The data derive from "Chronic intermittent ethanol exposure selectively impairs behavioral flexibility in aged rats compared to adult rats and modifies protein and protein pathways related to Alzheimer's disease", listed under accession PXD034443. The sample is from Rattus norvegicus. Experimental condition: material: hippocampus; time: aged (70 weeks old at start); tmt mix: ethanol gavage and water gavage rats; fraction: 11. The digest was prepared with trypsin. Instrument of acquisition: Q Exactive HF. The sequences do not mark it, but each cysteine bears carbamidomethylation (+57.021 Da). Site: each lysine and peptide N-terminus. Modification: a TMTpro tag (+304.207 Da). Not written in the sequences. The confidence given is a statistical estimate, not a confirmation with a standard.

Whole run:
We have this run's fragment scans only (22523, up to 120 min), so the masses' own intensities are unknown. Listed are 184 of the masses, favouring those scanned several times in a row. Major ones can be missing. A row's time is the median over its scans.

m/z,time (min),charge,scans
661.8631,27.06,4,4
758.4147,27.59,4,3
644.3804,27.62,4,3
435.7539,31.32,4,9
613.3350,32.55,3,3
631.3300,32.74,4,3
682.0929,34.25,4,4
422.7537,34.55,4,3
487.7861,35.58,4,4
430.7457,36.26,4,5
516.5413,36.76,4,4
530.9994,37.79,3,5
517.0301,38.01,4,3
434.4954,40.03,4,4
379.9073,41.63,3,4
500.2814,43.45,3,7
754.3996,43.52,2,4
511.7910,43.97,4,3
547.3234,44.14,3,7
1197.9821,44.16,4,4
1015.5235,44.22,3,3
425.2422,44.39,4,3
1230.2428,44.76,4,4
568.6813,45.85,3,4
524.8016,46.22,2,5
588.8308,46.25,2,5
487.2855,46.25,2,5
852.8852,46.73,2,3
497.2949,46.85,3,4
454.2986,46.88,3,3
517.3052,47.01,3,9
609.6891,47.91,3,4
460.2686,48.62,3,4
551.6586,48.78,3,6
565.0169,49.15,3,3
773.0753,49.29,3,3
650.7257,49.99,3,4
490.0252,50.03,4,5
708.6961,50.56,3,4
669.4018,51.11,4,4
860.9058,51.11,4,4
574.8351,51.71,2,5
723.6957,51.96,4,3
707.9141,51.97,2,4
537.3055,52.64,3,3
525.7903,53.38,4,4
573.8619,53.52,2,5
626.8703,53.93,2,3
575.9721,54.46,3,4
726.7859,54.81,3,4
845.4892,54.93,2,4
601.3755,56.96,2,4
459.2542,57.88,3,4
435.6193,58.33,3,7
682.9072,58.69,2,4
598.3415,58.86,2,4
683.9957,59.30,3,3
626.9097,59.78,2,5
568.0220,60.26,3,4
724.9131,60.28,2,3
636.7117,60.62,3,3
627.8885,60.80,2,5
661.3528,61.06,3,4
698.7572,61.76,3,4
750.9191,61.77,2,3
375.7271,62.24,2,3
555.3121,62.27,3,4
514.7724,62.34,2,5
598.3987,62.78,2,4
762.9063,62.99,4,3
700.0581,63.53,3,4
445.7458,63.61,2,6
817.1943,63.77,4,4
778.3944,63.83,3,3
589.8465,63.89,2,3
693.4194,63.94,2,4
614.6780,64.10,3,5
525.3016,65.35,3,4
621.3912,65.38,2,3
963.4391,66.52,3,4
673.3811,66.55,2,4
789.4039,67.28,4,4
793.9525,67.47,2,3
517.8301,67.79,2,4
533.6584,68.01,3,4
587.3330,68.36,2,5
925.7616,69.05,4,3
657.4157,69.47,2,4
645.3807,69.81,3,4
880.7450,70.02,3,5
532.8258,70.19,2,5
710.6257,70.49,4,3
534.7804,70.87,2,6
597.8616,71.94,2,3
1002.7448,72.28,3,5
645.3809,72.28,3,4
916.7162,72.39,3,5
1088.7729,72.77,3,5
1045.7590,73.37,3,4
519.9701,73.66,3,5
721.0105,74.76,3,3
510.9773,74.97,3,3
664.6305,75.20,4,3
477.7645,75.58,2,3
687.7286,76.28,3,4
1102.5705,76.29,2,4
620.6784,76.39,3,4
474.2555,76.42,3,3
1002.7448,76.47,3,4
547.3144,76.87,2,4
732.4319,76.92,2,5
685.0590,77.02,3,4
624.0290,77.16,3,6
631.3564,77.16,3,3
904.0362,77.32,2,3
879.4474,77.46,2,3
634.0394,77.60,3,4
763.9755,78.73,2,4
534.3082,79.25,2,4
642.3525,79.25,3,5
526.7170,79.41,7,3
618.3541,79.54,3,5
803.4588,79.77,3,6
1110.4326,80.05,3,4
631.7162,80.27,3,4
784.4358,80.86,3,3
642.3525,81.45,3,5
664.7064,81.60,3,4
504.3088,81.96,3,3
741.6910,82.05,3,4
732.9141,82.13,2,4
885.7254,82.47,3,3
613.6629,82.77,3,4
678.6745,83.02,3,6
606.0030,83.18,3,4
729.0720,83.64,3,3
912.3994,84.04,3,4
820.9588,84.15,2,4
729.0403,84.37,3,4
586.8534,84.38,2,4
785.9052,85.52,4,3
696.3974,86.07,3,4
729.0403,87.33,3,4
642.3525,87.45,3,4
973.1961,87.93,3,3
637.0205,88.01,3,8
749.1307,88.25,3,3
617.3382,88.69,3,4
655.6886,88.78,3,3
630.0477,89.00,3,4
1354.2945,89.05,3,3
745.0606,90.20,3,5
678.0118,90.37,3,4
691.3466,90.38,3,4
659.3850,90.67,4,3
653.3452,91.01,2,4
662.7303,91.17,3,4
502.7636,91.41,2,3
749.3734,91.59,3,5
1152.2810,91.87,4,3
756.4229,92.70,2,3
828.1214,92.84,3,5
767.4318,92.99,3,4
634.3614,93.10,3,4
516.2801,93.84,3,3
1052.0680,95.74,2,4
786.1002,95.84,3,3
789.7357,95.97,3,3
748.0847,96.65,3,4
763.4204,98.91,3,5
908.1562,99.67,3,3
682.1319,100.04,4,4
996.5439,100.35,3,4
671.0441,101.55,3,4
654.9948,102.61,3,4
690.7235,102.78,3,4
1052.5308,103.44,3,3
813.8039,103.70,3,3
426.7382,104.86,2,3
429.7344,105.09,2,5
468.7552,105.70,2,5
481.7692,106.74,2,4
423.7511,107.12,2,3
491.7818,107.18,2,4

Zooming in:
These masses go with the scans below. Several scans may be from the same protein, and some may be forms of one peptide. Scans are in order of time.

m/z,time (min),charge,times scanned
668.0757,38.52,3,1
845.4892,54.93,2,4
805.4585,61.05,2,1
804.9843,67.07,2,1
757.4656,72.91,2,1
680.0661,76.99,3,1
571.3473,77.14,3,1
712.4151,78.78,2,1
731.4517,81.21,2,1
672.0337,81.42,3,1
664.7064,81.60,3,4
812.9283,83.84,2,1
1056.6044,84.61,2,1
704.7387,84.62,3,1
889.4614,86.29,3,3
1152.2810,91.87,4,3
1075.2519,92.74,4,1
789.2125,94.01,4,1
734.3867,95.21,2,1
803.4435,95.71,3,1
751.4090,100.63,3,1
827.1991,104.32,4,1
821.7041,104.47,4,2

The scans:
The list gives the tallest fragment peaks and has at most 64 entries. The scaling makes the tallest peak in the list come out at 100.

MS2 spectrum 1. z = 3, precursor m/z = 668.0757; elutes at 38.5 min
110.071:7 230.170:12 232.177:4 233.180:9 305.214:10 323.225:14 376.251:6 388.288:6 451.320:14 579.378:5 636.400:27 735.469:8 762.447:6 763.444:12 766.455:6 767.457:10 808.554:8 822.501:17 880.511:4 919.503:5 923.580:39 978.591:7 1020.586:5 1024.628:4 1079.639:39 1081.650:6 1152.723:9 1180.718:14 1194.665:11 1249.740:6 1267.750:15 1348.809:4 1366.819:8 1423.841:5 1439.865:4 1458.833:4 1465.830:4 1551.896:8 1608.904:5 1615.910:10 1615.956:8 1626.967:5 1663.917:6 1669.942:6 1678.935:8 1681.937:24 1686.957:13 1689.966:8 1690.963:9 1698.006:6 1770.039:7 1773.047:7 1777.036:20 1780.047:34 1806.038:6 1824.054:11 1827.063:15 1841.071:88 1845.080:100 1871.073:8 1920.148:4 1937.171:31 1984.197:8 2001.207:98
Assignments: 451.320 (y1), 579.378 (y2), 636.400 (y3), 735.469 (y4), 822.501 (y5), 978.591 (y7), 1079.639 (y8), 1194.665 (y9), 1626.967 (y10), 376.251 (b1), 808.554 (b2), 923.580 (b3), 1024.628 (b4), 1081.650 (b5), 1180.718 (b6), 1267.750 (b7), 1366.819 (b8), 1423.841 (b9), 1551.896 (b10), 1249.740 (b7-H2O), 1348.809 (b8-H2O), 1152.723 (a6), 305.214 (intact tag)
Matches: {"AKN(+0.98)TGVSVGQK": "firm"}

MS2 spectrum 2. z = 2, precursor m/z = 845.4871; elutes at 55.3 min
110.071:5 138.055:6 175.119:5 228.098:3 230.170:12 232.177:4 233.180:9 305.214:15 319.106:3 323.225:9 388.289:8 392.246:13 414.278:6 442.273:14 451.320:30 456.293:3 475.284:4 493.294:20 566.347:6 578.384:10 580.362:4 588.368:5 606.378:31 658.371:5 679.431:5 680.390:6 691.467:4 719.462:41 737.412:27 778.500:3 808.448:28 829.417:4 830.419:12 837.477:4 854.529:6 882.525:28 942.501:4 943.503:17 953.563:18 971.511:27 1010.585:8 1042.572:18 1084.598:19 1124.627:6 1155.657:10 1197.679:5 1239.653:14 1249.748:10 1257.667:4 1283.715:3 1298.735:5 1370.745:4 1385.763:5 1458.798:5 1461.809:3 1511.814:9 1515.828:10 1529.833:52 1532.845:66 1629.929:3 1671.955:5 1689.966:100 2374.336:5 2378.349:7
Assignments: 451.320 (y1), 566.347 (y2), 680.390 (y3), 737.412 (y4), 808.448 (y5), 971.511 (y6), 1084.598 (y7), 1197.679 (y8), 1298.735 (y9), 392.246 (b1), 493.294 (b2), 606.378 (b3), 719.462 (b4), 882.525 (b5), 953.563 (b6), 1010.585 (b7), 1124.627 (b8), 1239.653 (b9), 475.284 (b2-H2O), 588.368 (b3-H2O), 578.384 (a3), 691.467 (a4), 854.529 (a5), 1689.966 (p), 305.214 (intact tag)
Matches: {"STILYAGNDK": "firm"}

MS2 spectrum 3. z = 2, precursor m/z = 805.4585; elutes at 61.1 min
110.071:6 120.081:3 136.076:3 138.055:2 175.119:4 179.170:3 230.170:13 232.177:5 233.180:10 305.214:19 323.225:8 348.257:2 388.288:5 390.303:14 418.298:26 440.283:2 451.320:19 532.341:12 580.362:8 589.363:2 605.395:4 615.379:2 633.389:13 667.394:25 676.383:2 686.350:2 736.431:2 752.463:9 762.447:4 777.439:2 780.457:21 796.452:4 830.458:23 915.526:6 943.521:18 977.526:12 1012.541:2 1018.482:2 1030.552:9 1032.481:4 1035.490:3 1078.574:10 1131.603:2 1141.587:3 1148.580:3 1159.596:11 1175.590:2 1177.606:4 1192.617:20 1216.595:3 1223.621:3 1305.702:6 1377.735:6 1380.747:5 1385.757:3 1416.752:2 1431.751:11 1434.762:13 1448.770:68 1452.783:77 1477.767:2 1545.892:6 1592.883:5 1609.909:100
Assignments: 451.320 (y1), 580.362 (y2), 667.394 (y3), 830.458 (y4), 977.526 (y5), 1078.574 (y6), 1192.617 (y7), 418.298 (b1), 532.341 (b2), 633.389 (b3), 780.457 (b4), 943.521 (b5), 1030.552 (b6), 1159.596 (b7), 1175.590 (y7-NH3), 615.379 (b3-H2O), 762.447 (b4-H2O), 1012.541 (b6-H2O), 1141.587 (b7-H2O), 390.303 (a1), 605.395 (a3), 752.463 (a4), 915.526 (a5), 1131.603 (a7), 796.452 (p-H2O²⁺), 1609.909 (p), 120.081 (immonium F), 136.076 (immonium Y), 305.214 (intact tag)
Matches: {"INTFYSEK": "firm"}

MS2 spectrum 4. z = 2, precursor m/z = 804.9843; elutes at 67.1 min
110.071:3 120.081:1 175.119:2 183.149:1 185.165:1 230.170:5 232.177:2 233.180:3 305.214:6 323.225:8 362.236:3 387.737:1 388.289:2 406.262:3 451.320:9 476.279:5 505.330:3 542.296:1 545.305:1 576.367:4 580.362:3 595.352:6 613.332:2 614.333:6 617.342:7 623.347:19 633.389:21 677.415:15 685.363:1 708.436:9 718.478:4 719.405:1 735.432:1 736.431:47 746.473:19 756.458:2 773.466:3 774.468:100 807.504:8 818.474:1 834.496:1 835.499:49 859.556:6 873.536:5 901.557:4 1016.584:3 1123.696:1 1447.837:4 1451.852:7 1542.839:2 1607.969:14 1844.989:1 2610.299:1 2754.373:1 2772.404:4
Assignments: 451.320 (y1), 580.362 (y2), 677.415 (y3), 774.468 (y4), 387.737 (y4²⁺), 873.536 (y5), 362.236 (b1), 476.279 (b2), 623.347 (b3), 736.431 (b4), 835.499 (b5), 756.458 (y4-H2O), 719.405 (b4-NH3), 818.474 (b5-NH3), 595.352 (a3), 708.436 (a4), 807.504 (a5), 120.081 (immonium F), 305.214 (intact tag)
Matches: {"GNFLVPPEK": "firm"}

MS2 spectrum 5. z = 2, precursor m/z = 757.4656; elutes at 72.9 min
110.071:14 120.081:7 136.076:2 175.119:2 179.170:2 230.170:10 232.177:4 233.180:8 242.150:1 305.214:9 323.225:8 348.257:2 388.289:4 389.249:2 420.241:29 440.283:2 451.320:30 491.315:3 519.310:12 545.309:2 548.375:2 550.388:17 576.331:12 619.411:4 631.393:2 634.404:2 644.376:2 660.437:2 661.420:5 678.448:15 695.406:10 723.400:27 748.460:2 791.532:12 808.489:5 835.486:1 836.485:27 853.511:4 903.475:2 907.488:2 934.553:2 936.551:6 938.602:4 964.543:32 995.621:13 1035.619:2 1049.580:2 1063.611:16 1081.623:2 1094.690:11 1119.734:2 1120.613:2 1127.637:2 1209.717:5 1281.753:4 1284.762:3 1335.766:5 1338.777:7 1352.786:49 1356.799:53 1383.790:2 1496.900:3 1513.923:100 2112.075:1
Assignments: 451.320 (y1), 550.388 (y2), 678.448 (y3), 791.532 (y4), 938.602 (y5), 995.621 (y6), 1094.690 (y7), 420.241 (b1), 519.310 (b2), 576.331 (b3), 723.400 (b4), 836.485 (b5), 964.543 (b6), 1063.611 (b7), 660.437 (y3-H2O), 661.420 (y3-NH3), 491.315 (a2), 695.406 (a4), 808.489 (a5), 936.551 (a6), 1035.619 (a7), 748.460 (p-H2O²⁺), 1513.923 (p), 242.150 (int. LQ), 120.081 (immonium F), 305.214 (intact tag)
Matches: {"DVGFLQVK": "firm"}

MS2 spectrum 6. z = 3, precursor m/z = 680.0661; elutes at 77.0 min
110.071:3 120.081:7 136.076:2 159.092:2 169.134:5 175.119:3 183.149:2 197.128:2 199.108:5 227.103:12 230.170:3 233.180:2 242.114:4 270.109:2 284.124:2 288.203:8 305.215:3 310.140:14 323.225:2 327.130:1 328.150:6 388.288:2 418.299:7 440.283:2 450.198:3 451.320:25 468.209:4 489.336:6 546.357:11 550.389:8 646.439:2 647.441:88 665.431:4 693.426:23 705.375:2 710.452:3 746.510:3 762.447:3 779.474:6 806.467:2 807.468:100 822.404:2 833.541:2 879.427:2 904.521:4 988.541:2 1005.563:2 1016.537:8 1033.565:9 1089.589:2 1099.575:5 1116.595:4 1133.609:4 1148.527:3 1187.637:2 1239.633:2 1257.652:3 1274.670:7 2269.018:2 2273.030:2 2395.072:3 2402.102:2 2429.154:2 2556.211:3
Assignments: 451.320 (y1), 550.389 (y2), 647.441 (y3), 746.510 (y4), 833.541 (y5), 418.299 (b1), 489.336 (b2), 546.357 (b3), 693.426 (b4), 807.468 (b5), 904.521 (b6), 1033.565 (b7), 1016.537 (b7-NH3), 1116.595 (b8-H2O), 1187.637 (b9-H2O), 1274.670 (b10-H2O), 665.431 (a4), 779.474 (a5), 1005.563 (a7), 169.134 (int. VP-CO), 197.128 (int. VP), 199.108 (int. PE-CO), 227.103 (int. PE), 310.140 (int. PET-H2O), 328.150 (int. PET), 120.081 (immonium F), 305.215 (intact tag)
Matches: {"LAGFNPETASVPVK": "firm"}

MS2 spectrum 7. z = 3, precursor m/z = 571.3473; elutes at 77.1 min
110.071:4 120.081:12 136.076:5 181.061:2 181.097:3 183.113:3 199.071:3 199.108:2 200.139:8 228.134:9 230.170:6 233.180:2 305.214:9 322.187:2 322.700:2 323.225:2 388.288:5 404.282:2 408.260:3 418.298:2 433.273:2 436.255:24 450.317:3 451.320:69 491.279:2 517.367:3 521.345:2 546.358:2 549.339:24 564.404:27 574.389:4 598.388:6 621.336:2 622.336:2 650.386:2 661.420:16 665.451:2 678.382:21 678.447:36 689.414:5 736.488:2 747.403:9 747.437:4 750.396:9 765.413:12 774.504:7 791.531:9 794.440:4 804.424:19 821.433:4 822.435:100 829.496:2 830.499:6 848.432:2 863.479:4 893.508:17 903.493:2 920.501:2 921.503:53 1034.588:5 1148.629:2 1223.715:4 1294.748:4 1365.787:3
Assignments: 451.320 (y1), 564.404 (y2), 678.447 (y3), 791.531 (y4), 436.255 (b1), 549.339 (b2), 678.382 (b3), 765.413 (b4), 822.435 (b5), 921.503 (b6), 1034.588 (b7), 1148.629 (b8), 661.420 (y3-NH3), 774.504 (y4-NH3), 747.403 (b4-H2O), 804.424 (b5-H2O), 903.493 (b6-H2O), 408.260 (a1), 521.345 (a2), 650.386 (a3), 794.440 (a5), 893.508 (a6), 200.139 (int. IN-CO), 228.134 (int. IN), 305.214 (intact tag)
Matches: {"MIESGVINLK": "firm"}

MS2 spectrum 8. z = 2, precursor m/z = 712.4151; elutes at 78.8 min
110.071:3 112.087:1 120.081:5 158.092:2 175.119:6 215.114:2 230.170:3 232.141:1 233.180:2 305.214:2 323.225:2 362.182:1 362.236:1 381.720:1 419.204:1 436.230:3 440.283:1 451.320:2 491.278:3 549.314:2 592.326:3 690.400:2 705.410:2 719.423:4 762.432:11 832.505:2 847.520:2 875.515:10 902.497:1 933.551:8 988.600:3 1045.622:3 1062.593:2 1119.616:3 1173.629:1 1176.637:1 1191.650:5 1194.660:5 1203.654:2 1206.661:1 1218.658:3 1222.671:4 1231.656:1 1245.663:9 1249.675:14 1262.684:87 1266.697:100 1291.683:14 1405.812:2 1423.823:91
Assignments: 175.119 (y1), 232.141 (y2), 436.230 (y4), 549.314 (y5), 719.423 (y7), 832.505 (y8), 933.551 (y9), 1062.593 (y10), 362.236 (b1), 491.278 (b2), 592.326 (b3), 705.410 (b4), 762.432 (b5), 875.515 (b6), 988.600 (b7), 1045.622 (b8), 158.092 (y1-NH3), 215.114 (y2-NH3), 362.182 (y3-NH3), 419.204 (y4-NH3), 847.520 (a6), 1423.823 (p), 112.087 (immonium R-NH3), 120.081 (immonium F), 305.214 (intact tag)
Matches: {"GETLGLIGFGR": "firm"}

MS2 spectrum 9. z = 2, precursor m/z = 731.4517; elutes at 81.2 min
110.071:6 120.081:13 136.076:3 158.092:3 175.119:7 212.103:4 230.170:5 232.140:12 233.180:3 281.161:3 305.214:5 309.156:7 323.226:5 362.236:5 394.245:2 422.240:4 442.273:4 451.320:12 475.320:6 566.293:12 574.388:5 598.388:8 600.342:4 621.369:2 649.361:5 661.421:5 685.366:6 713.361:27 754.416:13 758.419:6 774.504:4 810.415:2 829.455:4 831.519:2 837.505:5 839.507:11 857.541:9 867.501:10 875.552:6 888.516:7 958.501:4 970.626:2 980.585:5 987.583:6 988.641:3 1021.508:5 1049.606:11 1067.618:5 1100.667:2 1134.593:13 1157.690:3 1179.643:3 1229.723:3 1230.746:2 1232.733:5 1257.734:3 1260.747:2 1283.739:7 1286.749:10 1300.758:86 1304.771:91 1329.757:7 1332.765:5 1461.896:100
Assignments: 175.119 (y1), 232.140 (y2), 888.516 (y8), 987.583 (y9), 1100.667 (y10), 362.236 (b1), 475.320 (b2), 574.388 (b3), 661.421 (b4), 774.504 (b5), 875.552 (b6), 988.641 (b7), 158.092 (y1-NH3), 857.541 (b6-H2O), 970.626 (b7-H2O), 1461.896 (p), 305.214 (intact tag)
Matches: {"GIVSITLIEGR": "good"}
Probably co-isolated: NM(+15.99)FPPNLVEACFK, charge 3, m/z 731.06; its peaks: 451.320 (y1), 566.293 (b2), 598.388 (y2), 713.361 (b3), 758.419 (y3), 810.415 (b4), 829.455 (y4), 958.501 (y5), 1021.508 (b6), 1134.593 (b7)

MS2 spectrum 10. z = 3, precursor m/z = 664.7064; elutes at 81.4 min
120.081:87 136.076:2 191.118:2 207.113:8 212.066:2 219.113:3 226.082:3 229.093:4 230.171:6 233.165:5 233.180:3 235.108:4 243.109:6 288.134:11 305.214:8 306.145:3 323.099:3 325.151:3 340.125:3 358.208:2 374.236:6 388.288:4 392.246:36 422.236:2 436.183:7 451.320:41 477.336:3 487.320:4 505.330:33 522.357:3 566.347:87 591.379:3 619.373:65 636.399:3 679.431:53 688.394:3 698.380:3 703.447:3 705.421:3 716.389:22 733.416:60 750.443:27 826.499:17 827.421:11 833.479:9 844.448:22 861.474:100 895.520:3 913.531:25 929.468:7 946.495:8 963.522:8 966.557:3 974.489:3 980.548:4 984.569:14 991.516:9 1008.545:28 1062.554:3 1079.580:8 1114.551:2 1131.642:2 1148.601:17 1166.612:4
Assignments: 451.320 (y1), 566.347 (y2), 679.431 (y3), 826.499 (y4), 913.531 (y5), 984.569 (y6), 1131.642 (y7), 392.246 (b1), 505.330 (b2), 619.373 (b3), 733.416 (b4), 861.474 (b5), 1008.545 (b6), 1079.580 (b7), 1166.612 (b8), 895.520 (y5-H2O), 966.557 (y6-H2O), 487.320 (b2-H2O), 716.389 (b4-NH3), 844.448 (b5-NH3), 991.516 (b6-NH3), 1062.554 (b7-NH3), 1148.601 (b8-H2O), 477.336 (a2), 591.379 (a3), 705.421 (a4), 833.479 (a5), 980.548 (a6), 191.118 (int. FA-CO), 207.113 (int. SF-CO), 219.113 (int. FA), 229.093 (int. NN), 235.108 (int. SF), 243.109 (int. NQ), 288.134 (int. FAS-H2O), 306.145 (int. FAS), 120.081 (immonium F), 305.214 (intact tag)
Matches: {"SLNNQFASFIDK": "firm"}

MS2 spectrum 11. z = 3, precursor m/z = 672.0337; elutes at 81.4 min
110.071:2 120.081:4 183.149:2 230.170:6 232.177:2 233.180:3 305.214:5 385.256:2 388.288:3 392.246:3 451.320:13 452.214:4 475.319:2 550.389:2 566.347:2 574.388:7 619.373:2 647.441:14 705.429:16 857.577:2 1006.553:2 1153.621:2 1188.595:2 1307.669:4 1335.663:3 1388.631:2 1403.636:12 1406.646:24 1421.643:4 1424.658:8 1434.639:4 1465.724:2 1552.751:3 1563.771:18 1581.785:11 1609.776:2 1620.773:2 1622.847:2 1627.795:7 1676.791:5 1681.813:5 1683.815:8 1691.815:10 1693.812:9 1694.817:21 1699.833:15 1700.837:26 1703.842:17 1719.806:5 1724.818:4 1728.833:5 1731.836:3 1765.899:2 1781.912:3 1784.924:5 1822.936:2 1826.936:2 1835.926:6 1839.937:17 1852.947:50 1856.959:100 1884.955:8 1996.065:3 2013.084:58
Assignments: no assignments
Matches: not identified

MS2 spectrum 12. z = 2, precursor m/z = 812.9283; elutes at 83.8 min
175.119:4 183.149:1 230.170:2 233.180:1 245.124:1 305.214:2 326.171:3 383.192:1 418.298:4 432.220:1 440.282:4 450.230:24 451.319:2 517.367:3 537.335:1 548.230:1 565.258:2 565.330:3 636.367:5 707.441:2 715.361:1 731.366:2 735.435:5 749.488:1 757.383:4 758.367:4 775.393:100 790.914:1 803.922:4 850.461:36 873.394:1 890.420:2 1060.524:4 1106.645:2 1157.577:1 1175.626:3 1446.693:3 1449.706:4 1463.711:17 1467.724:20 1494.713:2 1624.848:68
Assignments: 175.119 (y1), 450.230 (y4), 565.258 (y5), 775.393 (y7), 890.420 (y8), 1060.524 (y10), 1157.577 (y11), 565.330 (b2), 636.367 (b3), 735.435 (b4), 850.461 (b5), 1175.626 (b8), 245.124 (y2-NH3), 432.220 (y4-H2O), 548.230 (y5-NH3), 757.383 (y7-H2O), 758.367 (y7-NH3), 873.394 (y8-NH3), 440.282 (a1), 537.335 (a2), 707.441 (a4), 803.922 (p-H2O²⁺), 1624.848 (p), 326.171 (int. DPL), 383.192 (int. PAVD), 305.214 (intact tag)
Matches: {"YPAVDPLDSTSR": "firm"}

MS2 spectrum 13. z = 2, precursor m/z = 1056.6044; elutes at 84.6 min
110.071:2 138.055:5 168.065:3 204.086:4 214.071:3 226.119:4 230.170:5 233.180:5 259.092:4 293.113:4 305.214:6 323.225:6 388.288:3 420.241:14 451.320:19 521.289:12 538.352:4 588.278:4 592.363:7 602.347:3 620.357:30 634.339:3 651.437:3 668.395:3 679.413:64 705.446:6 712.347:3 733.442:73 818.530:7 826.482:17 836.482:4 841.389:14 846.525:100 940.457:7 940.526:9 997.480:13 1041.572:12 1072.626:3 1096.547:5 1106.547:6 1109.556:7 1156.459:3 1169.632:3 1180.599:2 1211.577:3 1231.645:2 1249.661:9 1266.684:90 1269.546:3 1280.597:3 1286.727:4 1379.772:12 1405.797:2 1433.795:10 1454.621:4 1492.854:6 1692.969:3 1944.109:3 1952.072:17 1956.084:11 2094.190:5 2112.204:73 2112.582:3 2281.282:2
Assignments: 451.320 (y1), 679.413 (y3), 826.482 (y4), 940.526 (y5), 1041.572 (y6), 1169.632 (y7), 1266.684 (y8), 1379.772 (y9), 1492.854 (y10), 1692.969 (y12), 420.241 (b1), 521.289 (b2), 620.357 (b3), 733.442 (b4), 846.525 (b5), 1286.727 (b9), 1433.795 (b10), 1249.661 (y8-NH3), 602.347 (b3-H2O), 592.363 (a3), 705.446 (a4), 818.530 (a5), 1405.797 (a10), 2112.204 (p), 226.119 (int. PQ), 588.278 (int. PQTNF), 305.214 (intact tag)
Matches: {"DTVLLPQTNFPMK": "firm"}

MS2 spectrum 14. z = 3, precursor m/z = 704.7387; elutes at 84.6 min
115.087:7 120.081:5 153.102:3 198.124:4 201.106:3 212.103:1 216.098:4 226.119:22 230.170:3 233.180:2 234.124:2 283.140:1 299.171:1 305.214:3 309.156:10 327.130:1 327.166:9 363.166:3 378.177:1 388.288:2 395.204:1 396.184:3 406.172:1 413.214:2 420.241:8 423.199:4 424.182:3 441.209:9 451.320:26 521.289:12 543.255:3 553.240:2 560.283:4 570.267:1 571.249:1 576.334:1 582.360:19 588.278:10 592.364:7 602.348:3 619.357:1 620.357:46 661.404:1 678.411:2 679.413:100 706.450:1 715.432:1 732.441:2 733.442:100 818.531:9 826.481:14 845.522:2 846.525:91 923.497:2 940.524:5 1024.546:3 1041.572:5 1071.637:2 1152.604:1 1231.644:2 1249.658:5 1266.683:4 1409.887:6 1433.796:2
Same neutral mass as scan 13, in a different charge state and at about the same time. Recurring here: that scan's b5, b10, y1, y3, y4, y5, y6 and y8.
Assignments: 451.320 (y1), 582.360 (y2), 679.413 (y3), 826.481 (y4), 940.524 (y5), 1041.572 (y6), 1266.683 (y8), 420.241 (b1), 521.289 (b2), 620.357 (b3), 733.442 (b4), 846.525 (b5), 1071.637 (b7), 1433.796 (b10), 661.404 (y3-H2O), 923.497 (y5-NH3), 1024.546 (y6-NH3), 1152.604 (y7-NH3), 1249.658 (y8-NH3), 602.348 (b3-H2O), 715.432 (b4-H2O), 592.364 (a3), 818.531 (a5), 198.124 (int. PQ-CO), 216.098 (int. TN), 226.119 (int. PQ), 309.156 (int. PQT-H2O), 327.166 (int. PQT), 363.166 (int. TNF), 441.209 (int. PQTN), 588.278 (int. PQTNF), 120.081 (immonium F), 305.214 (intact tag)
Matches: {"DTVLLPQTNFPMK": "firm"}

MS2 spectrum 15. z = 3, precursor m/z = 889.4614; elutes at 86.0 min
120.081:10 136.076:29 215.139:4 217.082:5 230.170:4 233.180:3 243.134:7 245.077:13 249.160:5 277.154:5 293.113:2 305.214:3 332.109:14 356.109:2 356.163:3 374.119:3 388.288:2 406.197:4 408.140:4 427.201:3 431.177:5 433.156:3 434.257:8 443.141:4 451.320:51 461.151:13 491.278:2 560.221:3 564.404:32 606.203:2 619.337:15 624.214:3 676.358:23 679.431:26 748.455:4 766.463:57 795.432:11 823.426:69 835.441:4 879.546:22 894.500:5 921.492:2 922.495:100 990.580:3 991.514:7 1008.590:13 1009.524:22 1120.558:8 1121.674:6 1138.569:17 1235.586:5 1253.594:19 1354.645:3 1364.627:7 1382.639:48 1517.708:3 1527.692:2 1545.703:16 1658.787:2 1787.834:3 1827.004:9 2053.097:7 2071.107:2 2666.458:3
Assignments: 451.320 (y1), 564.404 (y2), 679.431 (y3), 766.463 (y4), 879.546 (y5), 1008.590 (y6), 1121.674 (y7), 434.257 (b1), 491.278 (b2), 619.337 (b3), 676.358 (b4), 823.426 (b5), 922.495 (b6), 1009.524 (b7), 1138.569 (b8), 1253.594 (b9), 1382.639 (b10), 1545.703 (b11), 1658.787 (b12), 1787.834 (b13), 748.455 (y4-H2O), 990.580 (y6-H2O), 991.514 (b7-H2O), 1120.558 (b8-H2O), 1235.586 (b9-H2O), 1364.627 (b10-H2O), 1527.692 (b11-H2O), 795.432 (a5), 894.500 (a6), 1354.645 (a10), 1517.708 (a11), 215.139 (int. LE-CO), 217.082 (int. SE), 243.134 (int. LE), 245.077 (int. ED), 249.160 (int. YL-CO), 277.154 (int. YL), 293.113 (int. EY), 332.109 (int. SED), 356.109 (int. EDE-H2O), 374.119 (int. EDE), 406.197 (int. EYL), 408.140 (int. DEY), 431.177 (int. VSED), 461.151 (int. SEDE), 120.081 (immonium F), 136.076 (immonium Y), 305.214 (intact tag)
Matches: {"EGQGFVSEDEYLEISDIK": "firm"}

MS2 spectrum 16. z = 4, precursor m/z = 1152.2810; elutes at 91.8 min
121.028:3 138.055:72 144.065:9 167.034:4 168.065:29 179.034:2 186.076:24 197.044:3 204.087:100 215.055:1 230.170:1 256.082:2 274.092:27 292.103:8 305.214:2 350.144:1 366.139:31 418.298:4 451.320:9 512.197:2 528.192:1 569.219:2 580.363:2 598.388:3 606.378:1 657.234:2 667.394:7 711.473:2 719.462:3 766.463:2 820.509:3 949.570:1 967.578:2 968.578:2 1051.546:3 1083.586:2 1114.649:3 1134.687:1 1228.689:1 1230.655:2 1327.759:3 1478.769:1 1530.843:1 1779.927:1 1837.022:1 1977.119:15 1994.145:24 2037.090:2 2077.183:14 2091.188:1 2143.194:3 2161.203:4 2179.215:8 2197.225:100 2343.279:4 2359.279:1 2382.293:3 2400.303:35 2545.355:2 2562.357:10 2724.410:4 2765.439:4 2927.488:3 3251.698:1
Assignments: 451.320 (y1), 580.363 (y2), 667.394 (y3), 766.463 (y4), 418.298 (b1), 606.378 (b3), 719.462 (b4), 820.509 (b5), 967.578 (b6), 1114.649 (b7), 1228.689 (b8), 1327.759 (b9), 949.570 (b6-H2O), 138.055 (HexNAc fragment), 144.065 (HexNAc fragment), 168.065 (HexNAc-2H2O), 186.076 (HexNAc-H2O), 204.087 (HexNAc), 274.092 (NeuAc-H2O), 292.103 (NeuAc), 366.139 (HexHexNAc), 512.197 (HexHexNAcFuc), 528.192 (Hex2HexNAc), 657.234 (HexHexNAcNeuAc), 1994.145 (Y0), 2197.225 (Y1), 2343.279 (Y1+Fuc), 2400.303 (Y2), 2562.357 (Y3), 2724.410 (Y4), 305.214 (intact tag)
Matches: {"ISTLTFFNVSEK carrying about 2612 Da of N-glycan of unsettled composition": "good"}

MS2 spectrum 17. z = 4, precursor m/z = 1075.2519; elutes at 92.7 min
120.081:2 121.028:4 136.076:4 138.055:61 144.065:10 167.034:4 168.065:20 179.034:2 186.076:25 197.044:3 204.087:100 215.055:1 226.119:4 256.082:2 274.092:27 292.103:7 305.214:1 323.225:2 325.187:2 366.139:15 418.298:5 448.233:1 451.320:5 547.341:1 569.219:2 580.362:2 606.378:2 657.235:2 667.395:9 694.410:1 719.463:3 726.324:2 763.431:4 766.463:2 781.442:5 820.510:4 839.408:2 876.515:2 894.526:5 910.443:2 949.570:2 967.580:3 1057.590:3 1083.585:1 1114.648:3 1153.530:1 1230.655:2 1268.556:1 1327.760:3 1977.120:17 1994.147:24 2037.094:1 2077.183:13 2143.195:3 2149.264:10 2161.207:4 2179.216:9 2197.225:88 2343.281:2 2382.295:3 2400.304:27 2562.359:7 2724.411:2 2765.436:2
Assignments: 451.320 (y1), 580.362 (y2), 667.395 (y3), 766.463 (y4), 418.298 (b1), 606.378 (b3), 719.463 (b4), 820.510 (b5), 967.580 (b6), 1114.648 (b7), 1327.760 (b9), 949.570 (b6-H2O), 138.055 (HexNAc fragment), 144.065 (HexNAc fragment), 168.065 (HexNAc-2H2O), 186.076 (HexNAc-H2O), 204.087 (HexNAc), 274.092 (NeuAc-H2O), 292.103 (NeuAc), 366.139 (HexHexNAc), 657.235 (HexHexNAcNeuAc), 1994.147 (Y0), 2197.225 (Y1), 2343.281 (Y1+Fuc), 2400.304 (Y2), 2562.359 (Y3), 2724.411 (Y4), 120.081 (immonium F), 305.214 (intact tag)
Matches: {"ISTLTFFN(+2303.84)VSEK": "good"}

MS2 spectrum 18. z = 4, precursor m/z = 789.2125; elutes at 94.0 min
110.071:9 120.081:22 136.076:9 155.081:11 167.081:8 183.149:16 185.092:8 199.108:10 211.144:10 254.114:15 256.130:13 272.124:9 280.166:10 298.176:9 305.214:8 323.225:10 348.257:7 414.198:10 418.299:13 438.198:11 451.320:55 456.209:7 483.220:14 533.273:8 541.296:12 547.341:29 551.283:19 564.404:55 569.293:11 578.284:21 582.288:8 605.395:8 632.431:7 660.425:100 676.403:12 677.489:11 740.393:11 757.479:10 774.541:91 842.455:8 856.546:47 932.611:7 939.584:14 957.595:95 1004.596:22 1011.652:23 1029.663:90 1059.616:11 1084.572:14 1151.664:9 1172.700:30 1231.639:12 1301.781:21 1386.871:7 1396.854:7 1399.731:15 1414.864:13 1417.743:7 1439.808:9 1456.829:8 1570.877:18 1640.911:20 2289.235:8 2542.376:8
Assignments: 451.320 (y1), 564.404 (y2), 677.489 (y3), 774.541 (y4), 932.611 (y6), 1029.663 (y7), 418.299 (b1), 547.341 (b2), 660.425 (b3), 757.479 (b4), 856.546 (b5), 957.595 (b6), 1011.652 (y7-H2O), 939.584 (b6-H2O), 1439.808 (b11-H2O), 632.431 (a3), 155.081 (int. PG), 167.081 (int. PS-H2O), 183.149 (int. IP-CO), 185.092 (int. PS), 199.108 (int. TP), 211.144 (int. IP), 254.114 (int. PSS-H2O), 256.130 (int. PGT), 272.124 (int. PSS), 280.166 (int. PVT-H2O), 298.176 (int. PVT), 414.198 (int. PTSQ), 456.209 (int. PSSPS), 569.293 (int. PSSPSI), 305.214 (intact tag)
Matches: {"IEIPVTPTSQSVPSSPSIPGTPILK": "firm"}

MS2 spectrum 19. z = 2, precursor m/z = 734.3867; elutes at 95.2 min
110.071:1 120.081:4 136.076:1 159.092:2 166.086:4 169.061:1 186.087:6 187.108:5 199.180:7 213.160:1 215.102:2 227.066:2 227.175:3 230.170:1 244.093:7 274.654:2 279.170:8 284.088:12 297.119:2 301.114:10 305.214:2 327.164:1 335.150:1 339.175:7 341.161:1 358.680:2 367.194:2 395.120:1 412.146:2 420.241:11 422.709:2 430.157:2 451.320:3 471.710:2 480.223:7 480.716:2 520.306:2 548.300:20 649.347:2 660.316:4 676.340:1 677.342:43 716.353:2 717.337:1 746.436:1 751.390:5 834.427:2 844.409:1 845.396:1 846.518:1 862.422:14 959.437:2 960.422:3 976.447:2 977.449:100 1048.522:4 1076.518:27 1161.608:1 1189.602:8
Assignments: 166.086 (y1), 279.170 (y2), 1048.522 (y9), 420.241 (b1), 548.300 (b2), 677.342 (b3), 862.422 (b5), 977.449 (b6), 1076.518 (b7), 1189.602 (b8), 660.316 (b3-NH3), 716.353 (b4-H2O), 717.337 (b4-NH3), 844.409 (b5-H2O), 845.396 (b5-NH3), 959.437 (b6-H2O), 960.422 (b6-NH3), 520.306 (a2), 649.347 (a3), 834.427 (a5), 1161.608 (a8), 186.087 (int. GQ), 187.108 (int. DV-CO), 199.180 (int. LL-CO), 213.160 (int. VL), 215.102 (int. DV), 227.175 (int. LL), 244.093 (int. QD), 301.114 (int. GQD), 430.157 (int. EGQD), 120.081 (immonium F), 305.214 (intact tag)
Matches: {"DQEGQDVLLF": "firm"}

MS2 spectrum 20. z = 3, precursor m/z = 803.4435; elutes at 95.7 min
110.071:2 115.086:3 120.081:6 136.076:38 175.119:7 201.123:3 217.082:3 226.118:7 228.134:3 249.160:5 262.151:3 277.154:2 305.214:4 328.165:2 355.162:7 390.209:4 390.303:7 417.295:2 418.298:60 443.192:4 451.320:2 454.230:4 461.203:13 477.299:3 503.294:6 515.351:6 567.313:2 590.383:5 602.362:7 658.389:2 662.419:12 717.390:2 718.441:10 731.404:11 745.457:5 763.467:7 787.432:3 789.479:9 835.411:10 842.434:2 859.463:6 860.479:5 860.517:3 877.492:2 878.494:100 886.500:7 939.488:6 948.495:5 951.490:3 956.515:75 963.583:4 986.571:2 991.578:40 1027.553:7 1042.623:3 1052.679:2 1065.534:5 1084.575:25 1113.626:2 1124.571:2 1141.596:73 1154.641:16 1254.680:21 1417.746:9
Assignments: 175.119 (y1), 262.151 (y2), 390.209 (y3), 503.294 (y4), 602.362 (y5), 731.404 (y6), 859.463 (y7), 956.515 (y8), 1027.553 (y9), 1084.575 (y10), 1141.596 (y11), 1254.680 (y12), 1417.746 (y13), 418.298 (b1), 515.351 (b2), 662.419 (b3), 763.467 (b4), 878.494 (b5), 991.578 (b6), 1154.641 (b7), 842.434 (y7-NH3), 939.488 (y8-NH3), 1124.571 (y11-NH3), 745.457 (b4-H2O), 860.479 (b5-H2O), 390.303 (a1), 963.583 (a6), 217.082 (int. TD), 226.118 (int. PQ), 228.134 (int. IGG), 249.160 (int. IY-CO), 277.154 (int. IY), 355.162 (int. PQE), 454.230 (int. PQEV), 461.203 (int. PFTD), 567.313 (int. PQEVL), 120.081 (immonium F), 136.076 (immonium Y), 305.214 (intact tag)
Matches: {"IPFTDIYIGGAPQEVLQSR": "firm"}

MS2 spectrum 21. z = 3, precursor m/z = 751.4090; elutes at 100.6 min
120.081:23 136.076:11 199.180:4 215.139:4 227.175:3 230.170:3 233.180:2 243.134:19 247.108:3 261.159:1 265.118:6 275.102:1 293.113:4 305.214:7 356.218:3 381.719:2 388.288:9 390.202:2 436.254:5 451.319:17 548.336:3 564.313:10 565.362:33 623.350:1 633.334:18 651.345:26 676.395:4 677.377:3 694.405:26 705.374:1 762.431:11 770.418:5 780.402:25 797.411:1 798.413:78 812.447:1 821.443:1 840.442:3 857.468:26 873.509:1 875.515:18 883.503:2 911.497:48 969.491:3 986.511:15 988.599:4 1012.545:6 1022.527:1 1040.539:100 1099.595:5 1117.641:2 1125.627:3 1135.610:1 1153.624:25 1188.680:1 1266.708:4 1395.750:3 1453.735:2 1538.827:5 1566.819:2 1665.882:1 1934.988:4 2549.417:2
Assignments: 451.319 (y1), 565.362 (y2), 694.405 (y3), 857.468 (y4), 986.511 (y5), 1099.595 (y6), 436.254 (b1), 564.313 (b2), 651.345 (b3), 798.413 (b4), 911.497 (b5), 1040.539 (b6), 1153.624 (b7), 1266.708 (b8), 1395.750 (b9), 548.336 (y2-NH3), 676.395 (y3-H2O), 677.377 (y3-NH3), 840.442 (y4-NH3), 969.491 (y5-NH3), 633.334 (b3-H2O), 780.402 (b4-H2O), 1022.527 (b6-H2O), 1135.610 (b7-H2O), 623.350 (a3), 770.418 (a4), 883.503 (a5), 1012.545 (a6), 1125.627 (a7), 199.180 (int. LL-CO), 215.139 (int. LE-CO), 227.175 (int. LL), 243.134 (int. LE), 261.159 (int. FL), 265.118 (int. EY-CO), 275.102 (int. EY-H2O), 293.113 (int. EY), 356.218 (int. LEL), 390.202 (int. FLE), 120.081 (immonium F), 136.076 (immonium Y), 305.214 (intact tag)
Matches: {"MQSFLELLEYENK": "firm"}

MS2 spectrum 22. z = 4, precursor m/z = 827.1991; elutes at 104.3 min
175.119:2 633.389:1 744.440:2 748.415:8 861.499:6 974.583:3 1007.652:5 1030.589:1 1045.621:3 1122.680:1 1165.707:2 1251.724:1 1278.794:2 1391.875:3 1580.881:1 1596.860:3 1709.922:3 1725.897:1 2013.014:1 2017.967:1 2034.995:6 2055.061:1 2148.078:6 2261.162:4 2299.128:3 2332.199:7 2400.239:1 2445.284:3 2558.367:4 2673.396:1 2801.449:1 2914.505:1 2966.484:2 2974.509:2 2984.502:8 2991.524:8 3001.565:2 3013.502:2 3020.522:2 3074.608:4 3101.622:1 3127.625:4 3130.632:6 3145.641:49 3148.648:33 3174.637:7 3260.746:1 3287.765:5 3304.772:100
Assignments: 175.119 (y1), 1007.652 (y6), 1122.680 (y7), 1251.724 (y8), 1580.881 (y11), 1709.922 (y12), 2034.995 (y15), 2148.078 (y16), 2261.162 (y17), 2332.199 (y18), 2445.284 (y19), 2558.367 (y20), 2673.396 (y21), 2801.449 (y22), 633.389 (b3), 748.415 (b4), 861.499 (b5), 974.583 (b6), 1045.621 (b7), 1596.860 (b12), 1725.897 (b13), 2055.061 (b16), 2299.128 (b18), 2017.967 (y15-NH3)
Matches: {"SLQDIIAILGMDELSEEDKLTVSR, carrying a sodium ion in place of a proton (+21.982 Da) at an undetermined site": "good"}

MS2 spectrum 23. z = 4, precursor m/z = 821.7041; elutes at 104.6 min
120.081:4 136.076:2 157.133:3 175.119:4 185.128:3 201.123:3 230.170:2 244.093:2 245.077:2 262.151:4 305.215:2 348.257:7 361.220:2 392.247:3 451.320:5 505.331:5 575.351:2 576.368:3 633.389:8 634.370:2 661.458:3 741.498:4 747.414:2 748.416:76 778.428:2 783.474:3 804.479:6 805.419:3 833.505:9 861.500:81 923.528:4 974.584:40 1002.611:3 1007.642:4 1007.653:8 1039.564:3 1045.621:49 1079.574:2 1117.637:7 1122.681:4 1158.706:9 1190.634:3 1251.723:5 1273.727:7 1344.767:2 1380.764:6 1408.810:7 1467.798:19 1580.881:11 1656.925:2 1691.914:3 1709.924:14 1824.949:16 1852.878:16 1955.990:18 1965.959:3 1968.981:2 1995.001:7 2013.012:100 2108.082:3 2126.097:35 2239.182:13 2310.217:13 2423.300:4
Compared with scan 22, the neutral mass is about 21.98 Da lighter. Shared peaks include that scan's b6, b7, y1, y6, y7, y8, y11 and y12. Moved by the same mass: scan 22's y15 to 2013.012, y16 to 2126.097, y17 to 2239.182, y18 to 2310.217, y19 to 2423.300.
Assignments: 175.119 (y1), 262.151 (y2), 361.220 (y3), 575.351 (y5), 1007.653 (y6), 1122.681 (y7), 1251.723 (y8), 1380.764 (y9), 1467.798 (y10), 1580.881 (y11), 1709.924 (y12), 1824.949 (y13), 1955.990 (y14), 2013.012 (y15), 2126.097 (y16), 2239.182 (y17), 2310.217 (y18), 2423.300 (y19), 392.247 (b1), 505.331 (b2), 633.389 (b3), 748.416 (b4), 861.500 (b5), 974.584 (b6), 1045.621 (b7), 1158.706 (b8), 1691.914 (y12-H2O), 1995.001 (y15-H2O), 2108.082 (y16-H2O), 833.505 (a5), 157.133 (int. IA-CO), 185.128 (int. IA), 201.123 (int. LS), 244.093 (int. QD), 245.077 (int. DE), 305.215 (intact tag)
Matches: {"SLQDIIAILGMDELSEEDKLTVSR": "firm"}

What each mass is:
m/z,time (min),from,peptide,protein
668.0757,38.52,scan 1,AKN(+0.98)TGVSVGQK,Opcml
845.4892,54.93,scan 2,STILYAGNDK,Opcml (or a close relative)
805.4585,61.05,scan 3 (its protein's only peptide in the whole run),INTFYSEK,Xpr1 (rests on one peptide)
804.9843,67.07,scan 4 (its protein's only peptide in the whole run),GNFLVPPEK,Phyhd1 (rests on one peptide)
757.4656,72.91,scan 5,DVGFLQVK,Mctp1
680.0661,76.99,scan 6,LAGFNPETASVPVK,Iars2
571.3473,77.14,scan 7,MIESGVINLK,Atp5f1b
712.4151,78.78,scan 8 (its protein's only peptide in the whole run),GETLGLIGFGR,Ctbp2 (rests on one peptide)
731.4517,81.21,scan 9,GIVSITLIEGR,Mctp1
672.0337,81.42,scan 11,unknown,-
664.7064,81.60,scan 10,SLNNQFASFIDK,"KRT1 of Homo sapiens (or a close relative), a contaminant"
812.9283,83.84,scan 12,YPAVDPLDSTSR,Atp5f1b
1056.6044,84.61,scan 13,DTVLLPQTNFPMK,Iars2
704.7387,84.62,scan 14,DTVLLPQTNFPMK,Iars2
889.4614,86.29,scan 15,EGQGFVSEDEYLEISDIK,Opcml
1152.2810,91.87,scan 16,"ISTLTFFNVSEK, glycosylated (about 2612 Da of glycan, composition uncertain)",Opcml
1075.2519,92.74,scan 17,ISTLTFFN(+2303.84)VSEK,Opcml
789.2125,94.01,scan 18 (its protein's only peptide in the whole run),IEIPVTPTSQSVPSSPSIPGTPILK,Pcif1 (rests on one peptide)
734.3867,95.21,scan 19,DQEGQDVLLF,Atp5f1b
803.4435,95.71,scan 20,IPFTDIYIGGAPQEVLQSR,Lama4
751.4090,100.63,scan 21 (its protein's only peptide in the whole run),MQSFLELLEYENK,Pdk3 (rests on one peptide)
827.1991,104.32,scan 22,SLQDIIAILGMDELSEEDKLTVSR with a sodium ion in place of a proton (+21.982 Da); the site is not settled,Atp5f1b
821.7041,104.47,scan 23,SLQDIIAILGMDELSEEDKLTVSR,Atp5f1b

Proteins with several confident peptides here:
- Scans 1, 2, 15, 16 and 17: 4 peptides of Opioid-binding protein/cell adhesion molecule (Opcml, P32736). These scans cover residues 72-81, 176-193, 229-239 and 278-289 of its 345 residues. 1 of the peptides could also come from a close relative.
- Scans 5 and 9: 2 peptides of Multiple C2 and transmembrane domain-containing protein 1 (Mctp1, D4ABL6). These scans cover residues 417-427 and 571-578 of its 946 residues.
- Scans 6, 13 and 14: 2 peptides of Isoleucine--tRNA ligase, mitochondrial (Iars2, A0A0G2K261). These scans cover residues 62-74 and 737-750 of its 986 residues.
- Scans 7, 12, 19, 22 and 23: 4 peptides of ATP synthase F(1) complex catalytic subunit beta, mitochondrial (Atp5f1b, P10719). These scans cover residues 250-259, 295-304, 395-406 and 433-456 of its 529 residues.